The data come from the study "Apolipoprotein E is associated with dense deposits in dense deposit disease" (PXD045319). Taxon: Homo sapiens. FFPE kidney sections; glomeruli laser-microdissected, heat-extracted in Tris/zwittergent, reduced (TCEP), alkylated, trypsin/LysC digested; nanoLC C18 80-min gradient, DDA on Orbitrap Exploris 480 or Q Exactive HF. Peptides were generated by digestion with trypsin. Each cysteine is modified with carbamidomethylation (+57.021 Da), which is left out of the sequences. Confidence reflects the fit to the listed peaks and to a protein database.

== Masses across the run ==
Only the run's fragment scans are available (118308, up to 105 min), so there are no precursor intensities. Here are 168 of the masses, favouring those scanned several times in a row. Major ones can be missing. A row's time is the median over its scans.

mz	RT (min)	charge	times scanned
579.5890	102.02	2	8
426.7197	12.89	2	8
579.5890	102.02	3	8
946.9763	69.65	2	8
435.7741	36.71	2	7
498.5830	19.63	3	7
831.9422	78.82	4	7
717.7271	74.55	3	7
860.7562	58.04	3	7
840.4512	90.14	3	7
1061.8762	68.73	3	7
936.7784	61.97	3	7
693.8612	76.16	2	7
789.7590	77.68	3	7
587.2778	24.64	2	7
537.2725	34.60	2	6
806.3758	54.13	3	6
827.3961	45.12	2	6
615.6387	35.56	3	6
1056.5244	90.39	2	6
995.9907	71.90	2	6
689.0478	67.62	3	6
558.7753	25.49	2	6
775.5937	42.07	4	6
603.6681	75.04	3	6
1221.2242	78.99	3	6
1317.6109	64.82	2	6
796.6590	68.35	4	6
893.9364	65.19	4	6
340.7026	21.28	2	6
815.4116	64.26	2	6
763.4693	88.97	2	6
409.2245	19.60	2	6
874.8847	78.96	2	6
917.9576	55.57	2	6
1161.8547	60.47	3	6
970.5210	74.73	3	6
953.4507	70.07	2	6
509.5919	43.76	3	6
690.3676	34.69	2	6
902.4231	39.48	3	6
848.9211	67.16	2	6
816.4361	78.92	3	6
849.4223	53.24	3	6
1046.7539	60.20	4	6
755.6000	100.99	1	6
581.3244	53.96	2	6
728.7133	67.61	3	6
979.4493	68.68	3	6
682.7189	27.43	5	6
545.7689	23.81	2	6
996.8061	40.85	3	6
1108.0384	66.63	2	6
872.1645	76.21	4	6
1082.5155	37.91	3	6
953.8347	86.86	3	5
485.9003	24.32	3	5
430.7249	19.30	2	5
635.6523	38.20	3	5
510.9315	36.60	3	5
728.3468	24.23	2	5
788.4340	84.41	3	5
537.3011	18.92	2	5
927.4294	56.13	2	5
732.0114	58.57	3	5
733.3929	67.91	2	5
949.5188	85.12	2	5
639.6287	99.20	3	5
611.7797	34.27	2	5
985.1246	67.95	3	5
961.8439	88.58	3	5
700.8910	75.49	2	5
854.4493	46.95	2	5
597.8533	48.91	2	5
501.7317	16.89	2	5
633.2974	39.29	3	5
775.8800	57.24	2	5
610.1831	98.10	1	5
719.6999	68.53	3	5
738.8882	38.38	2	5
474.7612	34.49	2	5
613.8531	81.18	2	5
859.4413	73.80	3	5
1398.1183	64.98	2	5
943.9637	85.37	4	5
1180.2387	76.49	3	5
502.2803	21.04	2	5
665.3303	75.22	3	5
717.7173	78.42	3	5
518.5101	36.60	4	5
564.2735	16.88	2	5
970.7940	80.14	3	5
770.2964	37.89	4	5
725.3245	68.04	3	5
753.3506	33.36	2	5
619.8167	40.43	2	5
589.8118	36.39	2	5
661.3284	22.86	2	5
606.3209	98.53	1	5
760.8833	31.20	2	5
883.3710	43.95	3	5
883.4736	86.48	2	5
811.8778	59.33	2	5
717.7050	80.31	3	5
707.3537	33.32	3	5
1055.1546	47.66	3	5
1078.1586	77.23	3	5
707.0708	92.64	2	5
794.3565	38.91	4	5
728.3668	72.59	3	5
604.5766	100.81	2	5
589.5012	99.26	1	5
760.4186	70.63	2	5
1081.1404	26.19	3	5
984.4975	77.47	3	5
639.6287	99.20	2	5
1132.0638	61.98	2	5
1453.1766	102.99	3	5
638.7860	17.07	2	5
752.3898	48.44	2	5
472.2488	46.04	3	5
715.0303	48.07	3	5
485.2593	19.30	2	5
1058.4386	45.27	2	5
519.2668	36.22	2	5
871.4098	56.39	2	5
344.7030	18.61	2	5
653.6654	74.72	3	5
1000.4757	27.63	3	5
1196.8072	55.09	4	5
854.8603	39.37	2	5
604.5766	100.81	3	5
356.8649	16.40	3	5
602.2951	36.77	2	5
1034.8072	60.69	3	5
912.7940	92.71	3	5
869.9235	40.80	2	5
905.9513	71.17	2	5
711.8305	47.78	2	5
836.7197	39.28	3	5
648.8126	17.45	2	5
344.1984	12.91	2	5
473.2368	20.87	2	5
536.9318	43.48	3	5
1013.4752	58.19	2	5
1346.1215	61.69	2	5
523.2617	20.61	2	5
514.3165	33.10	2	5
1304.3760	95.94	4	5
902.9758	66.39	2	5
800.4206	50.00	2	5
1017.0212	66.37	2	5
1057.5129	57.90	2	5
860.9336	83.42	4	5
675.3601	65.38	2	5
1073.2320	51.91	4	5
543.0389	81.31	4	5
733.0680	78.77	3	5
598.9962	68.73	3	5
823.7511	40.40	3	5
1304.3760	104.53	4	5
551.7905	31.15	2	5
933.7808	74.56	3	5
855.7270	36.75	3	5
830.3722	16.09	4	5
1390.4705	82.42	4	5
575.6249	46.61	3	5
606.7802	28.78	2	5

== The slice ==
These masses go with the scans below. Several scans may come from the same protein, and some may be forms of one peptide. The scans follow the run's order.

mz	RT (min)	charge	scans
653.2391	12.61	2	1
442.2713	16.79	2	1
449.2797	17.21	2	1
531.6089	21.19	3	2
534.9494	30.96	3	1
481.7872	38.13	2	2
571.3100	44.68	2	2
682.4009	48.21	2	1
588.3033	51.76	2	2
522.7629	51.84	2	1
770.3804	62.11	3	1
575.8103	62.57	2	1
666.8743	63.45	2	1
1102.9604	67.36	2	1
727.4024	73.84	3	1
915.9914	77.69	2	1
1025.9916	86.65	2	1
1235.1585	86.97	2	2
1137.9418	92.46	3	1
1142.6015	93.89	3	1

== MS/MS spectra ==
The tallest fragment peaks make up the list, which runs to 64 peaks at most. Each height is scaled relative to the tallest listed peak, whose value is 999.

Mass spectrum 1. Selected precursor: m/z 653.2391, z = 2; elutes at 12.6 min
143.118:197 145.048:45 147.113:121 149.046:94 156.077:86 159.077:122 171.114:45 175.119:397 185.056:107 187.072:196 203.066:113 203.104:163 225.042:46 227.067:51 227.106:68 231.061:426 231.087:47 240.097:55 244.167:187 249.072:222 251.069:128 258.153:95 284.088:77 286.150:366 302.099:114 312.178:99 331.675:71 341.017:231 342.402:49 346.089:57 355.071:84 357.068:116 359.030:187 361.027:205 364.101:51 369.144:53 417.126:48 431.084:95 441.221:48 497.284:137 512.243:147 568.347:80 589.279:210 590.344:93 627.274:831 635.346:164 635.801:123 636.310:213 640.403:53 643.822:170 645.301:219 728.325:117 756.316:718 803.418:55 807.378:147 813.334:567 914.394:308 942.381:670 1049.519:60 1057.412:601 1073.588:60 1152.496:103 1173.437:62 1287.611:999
Rank 1: REPEDEGEDDD (99%)
Interpreted peaks: {"627.27": "b5", "756.32": "b6", "942.38": "b8", "1057.41": "b9", "813.33": "b7", "231.06": "y2-H2O", "286.15": "b2", "249.07": "y2", "187.07": "internal EG", "512.24": "b4", "159.08": "internal EG-CO", "728.33": "a6", "302.10": "internal DEG", "258.15": "a2", "284.09": "internal DEG-H2O", "346.09": "y3-H2O", "364.10": "y3", "417.13": "internal GEDD"}

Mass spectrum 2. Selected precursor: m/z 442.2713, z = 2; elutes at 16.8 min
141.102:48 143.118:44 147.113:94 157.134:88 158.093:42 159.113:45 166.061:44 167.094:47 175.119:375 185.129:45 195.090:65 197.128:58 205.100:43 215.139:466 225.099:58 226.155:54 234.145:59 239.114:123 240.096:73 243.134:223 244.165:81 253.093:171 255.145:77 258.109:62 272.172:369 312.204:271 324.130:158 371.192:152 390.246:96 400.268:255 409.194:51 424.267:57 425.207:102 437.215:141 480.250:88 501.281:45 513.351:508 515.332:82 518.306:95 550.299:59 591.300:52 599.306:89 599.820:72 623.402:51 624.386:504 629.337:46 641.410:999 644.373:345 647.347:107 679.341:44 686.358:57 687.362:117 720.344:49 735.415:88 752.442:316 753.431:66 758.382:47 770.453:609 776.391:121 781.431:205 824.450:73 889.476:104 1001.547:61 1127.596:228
Rank 1: LEQLKPR (99%)
Interpreted peaks: {"641.41": "y5", "770.45": "y6", "513.35": "y4", "624.39": "y5-NH3", "215.14": "a2", "175.12": "y1", "272.17": "y2", "752.44": "y6-H2O", "400.27": "y3", "243.13": "b2", "371.19": "b3", "255.15": "y2-NH3", "240.10": "internal EQ-H2O", "753.43": "y6-NH3", "258.11": "internal EQ", "226.16": "internal KP", "158.09": "y1-NH3"}

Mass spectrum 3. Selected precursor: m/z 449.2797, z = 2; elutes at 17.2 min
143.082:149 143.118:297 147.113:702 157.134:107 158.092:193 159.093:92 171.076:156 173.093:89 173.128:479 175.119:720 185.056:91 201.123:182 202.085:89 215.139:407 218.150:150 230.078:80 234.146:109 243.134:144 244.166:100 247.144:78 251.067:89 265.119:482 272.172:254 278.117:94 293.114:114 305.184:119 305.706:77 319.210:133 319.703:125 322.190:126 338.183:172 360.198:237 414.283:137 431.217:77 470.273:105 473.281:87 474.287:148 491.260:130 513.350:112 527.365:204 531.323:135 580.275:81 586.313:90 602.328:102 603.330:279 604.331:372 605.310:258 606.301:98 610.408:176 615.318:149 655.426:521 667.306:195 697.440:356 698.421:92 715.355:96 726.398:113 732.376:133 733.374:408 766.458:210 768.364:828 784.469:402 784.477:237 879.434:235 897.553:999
Compared with scan 2, the neutral mass is about 14.02 Da heavier. The peaks in common include scan 2's b2, y1 and y2. Shifted by that mass: that scan's y3 to 414.28, y4 to 527.37, y5 to 655.43, y6 to 784.47.
Rank 1: LEQLK(me)PR (90%)
Interpreted peaks: {"897.55": "precursor", "175.12": "y1", "655.43": "y5", "215.14": "a2", "784.47": "y6", "272.17": "y2", "766.46": "y6-H2O", "527.37": "y4", "158.09": "y1-NH3", "243.13": "b2", "414.28": "y3", "319.70": "y5-NH3 2+", "305.18": "b5-NH3 2+"}

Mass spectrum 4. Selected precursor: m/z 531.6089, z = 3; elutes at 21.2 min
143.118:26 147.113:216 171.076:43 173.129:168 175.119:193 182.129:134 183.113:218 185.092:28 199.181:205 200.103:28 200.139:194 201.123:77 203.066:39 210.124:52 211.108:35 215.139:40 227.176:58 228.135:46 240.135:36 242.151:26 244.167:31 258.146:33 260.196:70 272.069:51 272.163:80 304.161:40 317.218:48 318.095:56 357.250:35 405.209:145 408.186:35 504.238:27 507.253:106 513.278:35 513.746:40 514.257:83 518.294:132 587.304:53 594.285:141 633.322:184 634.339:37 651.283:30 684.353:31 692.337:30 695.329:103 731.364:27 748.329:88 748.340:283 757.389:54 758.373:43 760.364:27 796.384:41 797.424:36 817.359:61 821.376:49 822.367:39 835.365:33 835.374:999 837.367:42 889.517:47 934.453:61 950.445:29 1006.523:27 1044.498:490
Rank 1: SLEKEPLTTSGTSSR (99%)
Interpreted peaks: {"183.11": "b2-H2O", "175.12": "y1", "173.13": "a2", "594.29": "y6", "507.25": "y5", "695.33": "y7", "201.12": "b2", "587.30": "b5", "796.38": "y8", "684.35": "b6", "1006.52": "y10"}
Further peaks fit a co-eluting peptide: QVSDDLTER, charge 2, m/z 531.76; its peaks: b2 228.14, y2 304.16, y3 405.21, y4 518.29, y5 633.32, y7 835.37, y8 934.45

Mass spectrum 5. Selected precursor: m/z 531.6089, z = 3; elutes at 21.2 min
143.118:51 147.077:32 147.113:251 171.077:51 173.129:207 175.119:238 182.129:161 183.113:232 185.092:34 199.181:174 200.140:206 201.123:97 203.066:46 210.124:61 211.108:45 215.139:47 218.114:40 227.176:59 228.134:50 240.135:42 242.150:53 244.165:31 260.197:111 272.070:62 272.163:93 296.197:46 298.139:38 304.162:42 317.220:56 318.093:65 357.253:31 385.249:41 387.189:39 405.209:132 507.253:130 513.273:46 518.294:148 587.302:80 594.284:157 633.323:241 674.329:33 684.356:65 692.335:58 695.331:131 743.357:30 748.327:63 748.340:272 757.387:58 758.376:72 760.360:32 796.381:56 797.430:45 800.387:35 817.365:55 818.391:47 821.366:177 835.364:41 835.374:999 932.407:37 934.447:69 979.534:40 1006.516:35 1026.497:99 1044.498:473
Same precursor as scan 4 and at about the same time. Shared peaks include that scan's b5, b6, y1, y5, y6, y7, y8 and y10.
Rank 1: SLEKEPLTTSGTSSR (99%)
Interpreted peaks: {"175.12": "y1", "183.11": "b2-H2O", "173.13": "a2", "594.28": "y6", "695.33": "y7", "507.25": "y5", "201.12": "b2", "587.30": "b5", "684.36": "b6", "796.38": "y8", "387.19": "internal EKE", "1006.52": "y10"}
Further peaks fit a co-eluting peptide: QVSDDLTER, charge 2, m/z 531.76; its peaks: b2 228.13, y2 304.16, y3 405.21, y4 518.29, y5 633.32, y7 835.37, y8 934.45

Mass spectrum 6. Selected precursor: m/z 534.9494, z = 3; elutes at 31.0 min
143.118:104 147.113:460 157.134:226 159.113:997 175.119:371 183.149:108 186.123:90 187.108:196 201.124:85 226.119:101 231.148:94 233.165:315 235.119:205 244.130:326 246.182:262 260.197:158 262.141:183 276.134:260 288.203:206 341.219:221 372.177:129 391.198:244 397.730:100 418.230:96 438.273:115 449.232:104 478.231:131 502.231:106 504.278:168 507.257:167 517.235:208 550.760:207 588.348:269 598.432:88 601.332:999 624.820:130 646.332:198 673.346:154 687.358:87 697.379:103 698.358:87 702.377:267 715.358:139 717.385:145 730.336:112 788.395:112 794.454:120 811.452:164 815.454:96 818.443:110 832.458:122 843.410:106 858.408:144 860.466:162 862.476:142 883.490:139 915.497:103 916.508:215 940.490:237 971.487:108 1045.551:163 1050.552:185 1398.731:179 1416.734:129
Rank 1: SVEGGKETLTPSELR (99%)
Interpreted peaks: {"601.33": "y5", "159.11": "a2", "175.12": "y1", "244.13": "y4-NH3 2+", "702.38": "y6", "916.51": "y8", "288.20": "y2", "187.11": "b2", "1398.73": "y13-H2O", "504.28": "y4", "1045.55": "y9", "1416.73": "y13", "815.45": "y7"}

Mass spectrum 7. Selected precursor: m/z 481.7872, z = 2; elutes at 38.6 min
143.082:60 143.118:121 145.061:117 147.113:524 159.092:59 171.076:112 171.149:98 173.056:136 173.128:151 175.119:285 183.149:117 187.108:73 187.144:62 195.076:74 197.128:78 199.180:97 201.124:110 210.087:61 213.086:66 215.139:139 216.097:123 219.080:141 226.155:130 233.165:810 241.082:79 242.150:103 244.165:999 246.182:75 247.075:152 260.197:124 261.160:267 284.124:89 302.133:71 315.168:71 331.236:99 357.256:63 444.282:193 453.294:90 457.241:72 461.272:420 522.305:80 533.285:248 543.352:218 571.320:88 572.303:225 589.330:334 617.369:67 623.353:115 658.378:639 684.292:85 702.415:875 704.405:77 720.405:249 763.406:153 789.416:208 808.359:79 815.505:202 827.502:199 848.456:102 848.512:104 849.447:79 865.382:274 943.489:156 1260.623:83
Rank 1: FLIQSQVK (99%)
Interpreted peaks: {"702.42": "y6", "233.17": "a2", "147.11": "y1", "461.27": "y4", "589.33": "b5", "261.16": "b2", "572.30": "b5-NH3", "815.51": "y7", "571.32": "b5-H2O", "246.18": "y2", "457.24": "internal IQSQ", "315.17": "internal SQV"}
Further peaks fit a co-eluting peptide: GDMDVSLPK, charge 2, m/z 481.24; its peaks: b2 173.06, y2 244.17, y4 444.28, y5 543.35, y6 658.38, y7 789.42

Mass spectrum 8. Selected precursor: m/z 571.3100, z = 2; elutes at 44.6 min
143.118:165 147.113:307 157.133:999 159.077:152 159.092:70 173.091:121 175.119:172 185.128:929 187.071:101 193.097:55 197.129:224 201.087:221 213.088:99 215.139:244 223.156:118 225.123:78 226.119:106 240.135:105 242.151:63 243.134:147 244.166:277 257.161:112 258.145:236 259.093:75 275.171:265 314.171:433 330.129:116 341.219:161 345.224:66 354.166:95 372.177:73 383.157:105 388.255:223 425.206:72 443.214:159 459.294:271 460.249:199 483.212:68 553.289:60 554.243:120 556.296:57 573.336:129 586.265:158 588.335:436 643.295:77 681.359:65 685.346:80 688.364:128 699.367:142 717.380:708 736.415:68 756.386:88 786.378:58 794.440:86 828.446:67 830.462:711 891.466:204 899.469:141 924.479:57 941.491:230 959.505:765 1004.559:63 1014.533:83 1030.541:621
Rank 1: no confident match

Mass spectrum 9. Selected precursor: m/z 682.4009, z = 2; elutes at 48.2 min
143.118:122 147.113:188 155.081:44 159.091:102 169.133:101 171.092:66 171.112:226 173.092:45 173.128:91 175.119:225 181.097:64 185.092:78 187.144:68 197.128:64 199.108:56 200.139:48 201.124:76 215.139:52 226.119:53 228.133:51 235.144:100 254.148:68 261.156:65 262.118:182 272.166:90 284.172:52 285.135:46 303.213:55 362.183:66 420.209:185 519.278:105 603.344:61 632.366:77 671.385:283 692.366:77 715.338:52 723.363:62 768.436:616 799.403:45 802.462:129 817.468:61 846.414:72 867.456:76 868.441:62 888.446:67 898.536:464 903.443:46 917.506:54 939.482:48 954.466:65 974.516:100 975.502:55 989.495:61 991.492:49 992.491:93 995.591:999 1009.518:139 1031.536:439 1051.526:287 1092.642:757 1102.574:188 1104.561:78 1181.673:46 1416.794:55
Rank 1: VATPPPSVLQLNK (99%)
Interpreted peaks: {"995.59": "y9", "1092.64": "y10", "898.54": "y8", "171.11": "b2", "147.11": "y1", "143.12": "a2", "254.15": "b3-H2O", "261.16": "y2"}

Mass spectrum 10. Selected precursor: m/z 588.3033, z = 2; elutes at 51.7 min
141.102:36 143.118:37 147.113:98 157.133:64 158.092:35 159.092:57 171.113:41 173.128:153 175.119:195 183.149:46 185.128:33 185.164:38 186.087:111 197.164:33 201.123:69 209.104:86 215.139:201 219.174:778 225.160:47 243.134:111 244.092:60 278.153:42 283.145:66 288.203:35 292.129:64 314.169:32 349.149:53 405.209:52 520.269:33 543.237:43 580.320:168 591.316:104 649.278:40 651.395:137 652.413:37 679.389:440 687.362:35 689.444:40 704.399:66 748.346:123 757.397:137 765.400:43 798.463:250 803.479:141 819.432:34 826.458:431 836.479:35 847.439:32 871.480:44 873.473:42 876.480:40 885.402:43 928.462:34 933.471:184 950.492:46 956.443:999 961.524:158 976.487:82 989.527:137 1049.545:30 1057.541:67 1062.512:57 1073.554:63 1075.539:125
Rank 1: LENDIAEIMK (90%)
Interpreted peaks: {"215.14": "a2", "933.47": "y8", "243.13": "b2", "591.32": "y5", "147.11": "y1", "704.40": "y6", "1062.51": "y9", "278.15": "y2", "819.43": "y7"}

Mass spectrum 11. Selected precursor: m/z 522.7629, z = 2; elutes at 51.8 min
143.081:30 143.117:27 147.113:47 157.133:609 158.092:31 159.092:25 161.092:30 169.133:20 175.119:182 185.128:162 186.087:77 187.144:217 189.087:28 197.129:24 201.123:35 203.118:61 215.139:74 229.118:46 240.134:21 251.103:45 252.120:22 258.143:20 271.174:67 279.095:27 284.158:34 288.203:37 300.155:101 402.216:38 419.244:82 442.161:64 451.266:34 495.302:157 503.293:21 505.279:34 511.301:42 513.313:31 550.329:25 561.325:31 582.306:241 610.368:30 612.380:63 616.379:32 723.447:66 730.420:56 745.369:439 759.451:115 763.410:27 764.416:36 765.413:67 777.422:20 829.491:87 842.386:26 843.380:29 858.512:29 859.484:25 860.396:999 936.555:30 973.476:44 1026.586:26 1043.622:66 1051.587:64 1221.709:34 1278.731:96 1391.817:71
Rank 1: ALDYYMLR (99%)
Interpreted peaks: {"860.40": "y6", "157.13": "a2", "745.37": "y5", "582.31": "y4", "175.12": "y1", "185.13": "b2", "300.16": "b3", "419.24": "y3", "271.17": "y2-NH3", "442.16": "internal DYY", "229.12": "internal LD", "251.10": "internal DY-CO", "973.48": "y7", "402.22": "y3-NH3", "288.20": "y2", "201.12": "internal LD-CO", "158.09": "y1-NH3", "279.10": "internal DY", "842.39": "y6-H2O"}
Further peaks fit a co-eluting peptide: STITLDGGVLVHVQK, charge 3, m/z 522.97; its peaks: y1 147.11, b2 189.09, y4 511.30, y5 610.37, y6 723.45, y9 936.56, y10 1051.59

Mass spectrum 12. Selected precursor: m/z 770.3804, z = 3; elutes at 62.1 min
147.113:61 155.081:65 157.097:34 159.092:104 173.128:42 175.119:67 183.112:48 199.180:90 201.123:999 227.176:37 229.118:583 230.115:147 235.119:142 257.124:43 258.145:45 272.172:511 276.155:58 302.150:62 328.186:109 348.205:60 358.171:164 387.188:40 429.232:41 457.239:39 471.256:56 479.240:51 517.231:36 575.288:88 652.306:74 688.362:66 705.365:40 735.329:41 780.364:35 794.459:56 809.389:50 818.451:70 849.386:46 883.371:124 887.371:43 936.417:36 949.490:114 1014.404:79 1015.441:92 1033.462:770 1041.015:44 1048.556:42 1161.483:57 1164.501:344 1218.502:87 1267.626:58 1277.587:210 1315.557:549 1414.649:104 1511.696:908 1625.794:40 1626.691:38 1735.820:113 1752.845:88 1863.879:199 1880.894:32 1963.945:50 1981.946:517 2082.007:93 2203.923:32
Rank 1: DLVTQQLPHLMPSNCGLEEK (99%)
Interpreted peaks: {"201.12": "a2", "1511.70": "y13", "1033.46": "y9", "229.12": "b2", "1981.95": "y17", "1164.50": "y10", "1277.59": "y11", "1863.88": "y16-NH3", "358.17": "internal TQQ", "230.12": "internal TQ", "235.12": "internal PH", "1735.82": "y15-NH3", "328.19": "b3", "1414.65": "y12", "1015.44": "y9-H2O", "1752.85": "y15", "147.11": "y1", "348.21": "internal LPH", "276.16": "y2", "471.26": "internal TQQL", "479.24": "internal PHLM", "1963.95": "y17-H2O", "849.39": "y7", "258.15": "y2-H2O", "1041.02": "y18 2+", "257.12": "internal QQ", "735.33": "y6", "429.23": "b4", "387.19": "y3-H2O", "457.24": "internal VTQQ", "517.23": "y9 2+", "936.42": "y8", "1880.89": "y16"}

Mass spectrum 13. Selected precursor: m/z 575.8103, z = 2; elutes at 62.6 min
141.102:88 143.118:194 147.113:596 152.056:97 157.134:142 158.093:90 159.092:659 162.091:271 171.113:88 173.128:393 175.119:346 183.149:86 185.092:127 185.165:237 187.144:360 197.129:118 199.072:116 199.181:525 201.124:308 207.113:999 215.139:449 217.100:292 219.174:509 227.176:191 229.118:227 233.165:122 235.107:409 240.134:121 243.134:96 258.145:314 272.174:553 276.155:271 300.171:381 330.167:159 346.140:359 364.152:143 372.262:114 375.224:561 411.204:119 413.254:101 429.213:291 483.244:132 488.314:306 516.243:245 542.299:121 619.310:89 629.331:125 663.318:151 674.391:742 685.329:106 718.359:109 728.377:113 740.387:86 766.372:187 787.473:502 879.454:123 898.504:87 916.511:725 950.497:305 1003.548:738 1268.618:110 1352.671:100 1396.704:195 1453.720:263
Rank 1: FSELWIVEK (99%)
Interpreted peaks: {"207.11": "a2", "674.39": "y5", "1003.55": "y8", "916.51": "y7", "159.09": "imm. W", "147.11": "y1", "375.22": "y3", "787.47": "y6", "215.14": "internal EL-CO", "235.11": "b2", "300.17": "internal LW", "346.14": "b3-H2O", "258.15": "y2-H2O", "201.12": "internal VE-CO", "488.31": "y4", "217.10": "b2-H2O", "429.21": "internal ELW", "276.16": "y2", "516.24": "internal SELW", "229.12": "internal VE", "330.17": "internal SEL", "663.32": "b5", "364.15": "b3", "542.30": "internal ELWI", "411.20": "internal ELW-H2O", "413.25": "internal LWI", "243.13": "internal EL", "898.50": "y7-H2O"}

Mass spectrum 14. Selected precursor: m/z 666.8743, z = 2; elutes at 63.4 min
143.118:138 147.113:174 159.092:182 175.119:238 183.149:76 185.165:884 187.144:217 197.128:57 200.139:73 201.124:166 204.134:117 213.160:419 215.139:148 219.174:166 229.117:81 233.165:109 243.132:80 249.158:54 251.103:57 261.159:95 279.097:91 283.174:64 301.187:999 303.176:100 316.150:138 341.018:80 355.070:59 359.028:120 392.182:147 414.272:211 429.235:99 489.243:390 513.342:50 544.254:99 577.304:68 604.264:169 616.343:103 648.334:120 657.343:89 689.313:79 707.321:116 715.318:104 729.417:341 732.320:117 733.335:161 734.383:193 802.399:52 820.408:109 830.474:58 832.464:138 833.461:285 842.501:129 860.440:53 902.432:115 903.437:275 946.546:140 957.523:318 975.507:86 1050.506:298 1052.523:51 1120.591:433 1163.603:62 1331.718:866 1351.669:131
Rank 1: VLYDISEVLPGK (99%)
Interpreted peaks: {"301.19": "y3", "185.17": "a2", "1120.59": "y10", "213.16": "b2", "729.42": "y7", "957.52": "y9", "414.27": "y4", "147.11": "y1", "392.18": "internal LYD", "316.15": "internal DIS", "842.50": "y8", "204.13": "y2", "820.41": "b7", "429.24": "internal ISEV", "283.17": "y3-H2O", "802.40": "b7-H2O", "513.34": "y5"}

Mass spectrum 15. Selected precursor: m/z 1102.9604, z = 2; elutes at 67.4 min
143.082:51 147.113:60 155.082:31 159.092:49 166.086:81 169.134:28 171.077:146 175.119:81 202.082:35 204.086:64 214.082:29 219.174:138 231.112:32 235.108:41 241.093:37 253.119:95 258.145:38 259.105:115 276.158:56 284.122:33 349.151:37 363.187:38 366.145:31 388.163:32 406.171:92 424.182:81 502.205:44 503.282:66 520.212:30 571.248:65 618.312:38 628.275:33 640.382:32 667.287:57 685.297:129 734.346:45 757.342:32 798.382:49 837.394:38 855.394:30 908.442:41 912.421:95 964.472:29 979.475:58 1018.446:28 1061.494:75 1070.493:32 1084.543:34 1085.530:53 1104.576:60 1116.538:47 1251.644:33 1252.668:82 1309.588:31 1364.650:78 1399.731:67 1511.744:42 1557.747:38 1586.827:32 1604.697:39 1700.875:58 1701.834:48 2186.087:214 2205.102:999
Rank 1: not identified

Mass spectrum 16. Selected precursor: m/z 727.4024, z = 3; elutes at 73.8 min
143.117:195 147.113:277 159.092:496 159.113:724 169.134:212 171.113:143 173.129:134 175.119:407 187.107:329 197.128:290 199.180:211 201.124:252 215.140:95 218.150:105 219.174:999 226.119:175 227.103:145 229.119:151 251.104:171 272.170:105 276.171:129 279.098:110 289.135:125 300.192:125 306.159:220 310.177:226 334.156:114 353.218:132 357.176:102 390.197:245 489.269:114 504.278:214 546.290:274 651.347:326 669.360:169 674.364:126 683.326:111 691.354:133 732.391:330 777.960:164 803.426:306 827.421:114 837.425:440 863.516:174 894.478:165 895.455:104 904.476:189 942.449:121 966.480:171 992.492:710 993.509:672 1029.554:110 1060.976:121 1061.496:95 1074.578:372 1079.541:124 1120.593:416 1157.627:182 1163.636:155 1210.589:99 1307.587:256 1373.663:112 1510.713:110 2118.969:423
Rank 1: LGGSSGPLPQVIGLTASVGVGDAK (99%)
Interpreted peaks: {"1074.58": "y12", "732.39": "y8", "651.35": "b8-H2O", "803.43": "y9", "147.11": "y1", "546.29": "y6", "201.12": "y2-NH3", "390.20": "y4", "143.12": "a2", "904.48": "y10", "669.36": "b8", "894.48": "b10", "1163.64": "b13", "171.11": "b2", "489.27": "y5", "218.15": "y2"}
Further peaks fit a co-eluting peptide: SVILDCTPTGTHDHYMLEWFLTDR, charge 4, m/z 727.59; its peaks: y1 175.12, b2 187.11, b3 300.19, y4 504.28, y6 837.43, y9 1210.59, y10 1373.66, y11 1510.71, y17 2118.97

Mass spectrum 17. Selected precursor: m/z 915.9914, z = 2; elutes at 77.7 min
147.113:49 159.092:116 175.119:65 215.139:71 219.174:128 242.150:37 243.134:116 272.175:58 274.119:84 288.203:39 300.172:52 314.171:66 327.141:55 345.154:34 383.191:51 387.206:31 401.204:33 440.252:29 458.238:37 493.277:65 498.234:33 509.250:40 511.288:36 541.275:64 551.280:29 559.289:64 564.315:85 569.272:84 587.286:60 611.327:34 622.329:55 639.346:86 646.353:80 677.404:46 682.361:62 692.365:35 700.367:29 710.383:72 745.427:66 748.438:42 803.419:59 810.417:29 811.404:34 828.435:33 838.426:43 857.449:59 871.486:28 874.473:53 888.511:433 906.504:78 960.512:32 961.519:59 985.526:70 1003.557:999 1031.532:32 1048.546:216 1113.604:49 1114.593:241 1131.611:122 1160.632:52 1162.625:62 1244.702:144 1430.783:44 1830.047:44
Rank 1: LEASWLQPGTALAQAFK (99%)
Interpreted peaks: {"1003.56": "y10", "1114.59": "y11-NH3", "1244.70": "y12", "1131.61": "y11", "159.09": "imm. W", "243.13": "b2", "564.32": "y5", "274.12": "internal SW", "569.27": "b5-H2O", "906.50": "y9", "215.14": "a2", "314.17": "b3", "493.28": "y4", "559.29": "a5", "682.36": "b6-H2O", "587.29": "b5", "272.18": "internal WL-CO", "300.17": "internal WL", "383.19": "b4-H2O", "1113.60": "y11-H2O", "147.11": "y1", "677.40": "y6", "1430.78": "y13", "748.44": "y7", "458.24": "internal ASWL", "242.15": "internal LQ", "511.29": "internal PGTALA", "345.15": "internal ASW", "811.40": "b7-NH3", "401.20": "b4", "828.44": "b7", "387.21": "internal SWL", "810.42": "b7-H2O", "440.25": "internal PGTAL", "700.37": "b6"}

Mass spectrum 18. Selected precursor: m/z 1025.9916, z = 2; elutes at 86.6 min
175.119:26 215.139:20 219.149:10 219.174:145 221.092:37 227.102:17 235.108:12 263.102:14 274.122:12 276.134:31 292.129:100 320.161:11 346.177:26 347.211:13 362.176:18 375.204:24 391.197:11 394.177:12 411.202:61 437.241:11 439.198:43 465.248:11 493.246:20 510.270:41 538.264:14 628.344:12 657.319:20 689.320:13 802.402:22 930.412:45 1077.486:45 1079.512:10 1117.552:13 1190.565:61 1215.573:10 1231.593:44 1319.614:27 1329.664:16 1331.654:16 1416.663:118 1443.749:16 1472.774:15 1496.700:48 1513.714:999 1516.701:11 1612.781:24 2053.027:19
Rank 1: YGAFVPPELFGSEFFMGR (99%)
Interpreted peaks: {"1513.71": "y13", "1416.66": "y12", "292.13": "b3", "411.20": "a4", "1190.57": "y10", "1496.70": "y13-NH3", "1077.49": "y9", "930.41": "y8", "439.20": "b4", "510.27": "a5", "221.09": "b2", "276.13": "internal GAF", "1319.61": "y11", "175.12": "y1", "1612.78": "y14", "375.20": "internal GAFV", "657.32": "y5", "227.10": "internal PE", "538.26": "b5", "437.24": "internal PPEL"}

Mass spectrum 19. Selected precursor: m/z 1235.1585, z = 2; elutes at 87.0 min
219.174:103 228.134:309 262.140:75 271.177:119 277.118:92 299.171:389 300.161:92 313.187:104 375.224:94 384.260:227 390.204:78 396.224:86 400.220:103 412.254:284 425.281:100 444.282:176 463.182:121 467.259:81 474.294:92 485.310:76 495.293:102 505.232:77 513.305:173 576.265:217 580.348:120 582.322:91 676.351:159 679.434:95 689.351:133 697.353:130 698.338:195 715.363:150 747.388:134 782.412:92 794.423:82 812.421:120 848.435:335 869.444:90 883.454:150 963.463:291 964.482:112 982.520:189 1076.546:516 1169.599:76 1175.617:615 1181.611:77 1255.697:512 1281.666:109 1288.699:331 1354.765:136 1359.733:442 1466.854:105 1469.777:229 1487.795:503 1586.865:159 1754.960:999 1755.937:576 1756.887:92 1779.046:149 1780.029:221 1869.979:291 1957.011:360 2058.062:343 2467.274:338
Rank 1: GVAALTSDPAVQAIVLDTASDVLDK (99%)
Interpreted peaks: {"1754.96": "y17", "1175.62": "y11", "1076.55": "y10", "1487.80": "y14", "1359.73": "y13", "299.17": "b4", "1957.01": "y19", "2058.06": "y20", "848.44": "y8", "1288.70": "y12", "228.13": "b3", "1869.98": "y18", "963.46": "y9", "412.25": "b5", "1469.78": "y14-H2O", "384.26": "a5", "982.52": "b11", "513.31": "b6", "1586.87": "y15", "676.35": "y6", "715.36": "b8", "883.45": "b10", "747.39": "y7", "697.35": "b8-H2O", "812.42": "b9", "580.35": "internal PAVQAI", "271.18": "a4", "313.19": "internal QAI", "495.29": "b6-H2O", "375.22": "y3", "474.29": "y4", "582.32": "b7-H2O", "396.22": "internal PAVQ", "467.26": "internal PAVQA", "1181.61": "b13", "485.31": "a6", "262.14": "y2"}
Further peaks fit a co-eluting peptide: IADFELPTIIVPEQTIEIPSIK, charge 2, m/z 1233.69; its peaks: y4 444.28, b5 576.27, b6 689.35, y13 1466.85

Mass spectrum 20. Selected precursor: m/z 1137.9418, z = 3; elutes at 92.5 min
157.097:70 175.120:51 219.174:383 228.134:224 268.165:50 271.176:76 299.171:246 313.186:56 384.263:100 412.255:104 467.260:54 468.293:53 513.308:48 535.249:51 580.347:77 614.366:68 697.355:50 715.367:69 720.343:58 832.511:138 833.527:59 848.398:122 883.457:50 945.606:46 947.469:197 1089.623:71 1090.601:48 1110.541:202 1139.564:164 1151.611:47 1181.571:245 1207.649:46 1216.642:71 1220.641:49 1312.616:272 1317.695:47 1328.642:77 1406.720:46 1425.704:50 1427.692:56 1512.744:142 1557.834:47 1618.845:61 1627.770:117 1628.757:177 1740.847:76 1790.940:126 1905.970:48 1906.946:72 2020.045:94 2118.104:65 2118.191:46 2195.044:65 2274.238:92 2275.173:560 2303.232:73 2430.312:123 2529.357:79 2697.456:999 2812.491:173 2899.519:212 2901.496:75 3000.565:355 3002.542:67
Rank 1: GVAALTSDPAVQAIVLDTASDVLDK(me)ASSLIEEAK (25%)
Interpreted peaks: {"2697.46": "y26", "3000.57": "y29", "299.17": "b4", "228.13": "b3", "2899.52": "y28", "2812.49": "y27", "1790.94": "y17", "2430.31": "y23", "412.26": "b5", "384.26": "a5", "2529.36": "y24", "580.35": "internal PAVQAI", "271.18": "a4", "1089.62": "y10", "157.10": "b2", "715.37": "b8", "2118.10": "y20", "1618.85": "y15", "313.19": "internal QAI", "467.26": "internal PAVQA", "883.46": "b10", "268.17": "internal PAV", "697.36": "b8-H2O", "1905.97": "y18", "513.31": "b6", "1151.61": "y22 2+", "1406.72": "y27 2+"}

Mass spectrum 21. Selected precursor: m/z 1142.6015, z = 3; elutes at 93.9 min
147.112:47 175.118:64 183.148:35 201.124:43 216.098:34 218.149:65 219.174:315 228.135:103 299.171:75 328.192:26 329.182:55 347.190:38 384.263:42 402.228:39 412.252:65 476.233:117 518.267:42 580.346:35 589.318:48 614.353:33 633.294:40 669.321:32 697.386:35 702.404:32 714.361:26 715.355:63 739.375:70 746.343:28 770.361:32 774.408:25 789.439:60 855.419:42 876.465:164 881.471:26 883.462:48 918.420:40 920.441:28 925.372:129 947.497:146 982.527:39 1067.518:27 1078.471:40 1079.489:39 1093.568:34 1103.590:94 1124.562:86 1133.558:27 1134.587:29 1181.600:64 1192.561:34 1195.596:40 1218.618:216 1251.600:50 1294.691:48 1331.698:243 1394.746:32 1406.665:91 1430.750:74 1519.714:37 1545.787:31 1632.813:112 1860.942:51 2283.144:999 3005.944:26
Compared with scan 19, this peptide measures about 956.48 Da heavier. The peaks in common include scan 19's b3, b4, b5, b8, b10, b11 and b13. Moved by the same mass: scan 19's y2 to 1218.62 (y11 here), y3 to 1331.70 (y12 here), y4 to 1430.75 (y13 here), y6 to 1632.81 (y15 here).
Rank 1: GVAALTSDPAVQAIVLDTASDVLDK(fo)ASSLIEEAK (90%)
Interpreted peaks: {"1331.70": "y12", "1218.62": "y11", "876.47": "y8", "947.50": "y9", "476.23": "y4", "1632.81": "y15", "228.14": "b3", "1103.59": "y10", "299.17": "b4", "1430.75": "y13", "218.15": "y2", "412.25": "b5", "1181.60": "b13", "715.36": "b8", "789.44": "y7", "329.18": "y3-H2O", "589.32": "y5", "883.46": "b10", "1294.69": "b14", "147.11": "y1", "201.12": "y2-NH3", "982.53": "b11", "347.19": "y3", "580.35": "internal PAVQAI", "1093.57": "b12-NH3", "702.40": "y6", "1545.79": "y14"}

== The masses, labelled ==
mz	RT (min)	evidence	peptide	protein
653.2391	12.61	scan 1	REPEDEGEDDD	ANP32A
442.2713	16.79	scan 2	LEQLKPR	TLN1 (or a close relative)
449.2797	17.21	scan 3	LEQLK(me)PR	TLN1 (or a close relative)
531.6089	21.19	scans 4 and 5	SLEKEPLTTSGTSSR	PLA2G4D
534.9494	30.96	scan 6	SVEGGKETLTPSELR	S100A14
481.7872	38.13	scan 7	FLIQSQVK	PLA2G4D
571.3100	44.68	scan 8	unassigned	-
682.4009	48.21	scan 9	VATPPPSVLQLNK	TNS3
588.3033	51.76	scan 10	LENDIAEIMK	CLIP1
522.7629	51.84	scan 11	ALDYYMLR	TLN1
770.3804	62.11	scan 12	DLVTQQLPHLMPSNCGLEEK	S100A14
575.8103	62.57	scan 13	FSELWIVEK	RIGI
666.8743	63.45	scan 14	VLYDISEVLPGK	PLA2G4D
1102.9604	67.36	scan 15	unassigned	-
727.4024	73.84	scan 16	LGGSSGPLPQVIGLTASVGVGDAK	RIGI
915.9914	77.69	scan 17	LEASWLQPGTALAQAFK	PLA2G4D
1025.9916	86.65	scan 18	YGAFVPPELFGSEFFMGR	PLA2G4D
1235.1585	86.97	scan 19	GVAALTSDPAVQAIVLDTASDVLDK	TLN1
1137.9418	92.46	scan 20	GVAALTSDPAVQAIVLDTASDVLDK(me)ASSLIEEAK (only a guess)	TLN1, if the peptide is right
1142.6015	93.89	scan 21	GVAALTSDPAVQAIVLDTASDVLDK(fo)ASSLIEEAK	TLN1

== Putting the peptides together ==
- Scans 2, 3, 11, 19 and 21: 4 peptides of Talin-1 (TLN1, Q9Y490). These scans cover residues 67-74, 1137-1170 and 2323-2329 of its 2541 residues. 1 of the peptides could also come from a close relative. Scan 20 may belong here too.
- Scans 4, 5, 7, 14, 17 and 18: 5 peptides of Cytosolic phospholipase A2 delta (PLA2G4D, Q86XP0). These scans cover residues 78-85, 107-118, 493-510 and 559-590 of its 818 residues.
- Scans 6 and 12: 2 peptides of Protein S100-A14 (S100A14, Q9HCY8). These scans cover residues 33-67 of its 104 residues.
- Scans 13 and 16: 2 peptides of Antiviral innate immune response receptor RIG-I (RIGI, O95786). These scans cover residues 182-190 and 395-418 of its 925 residues.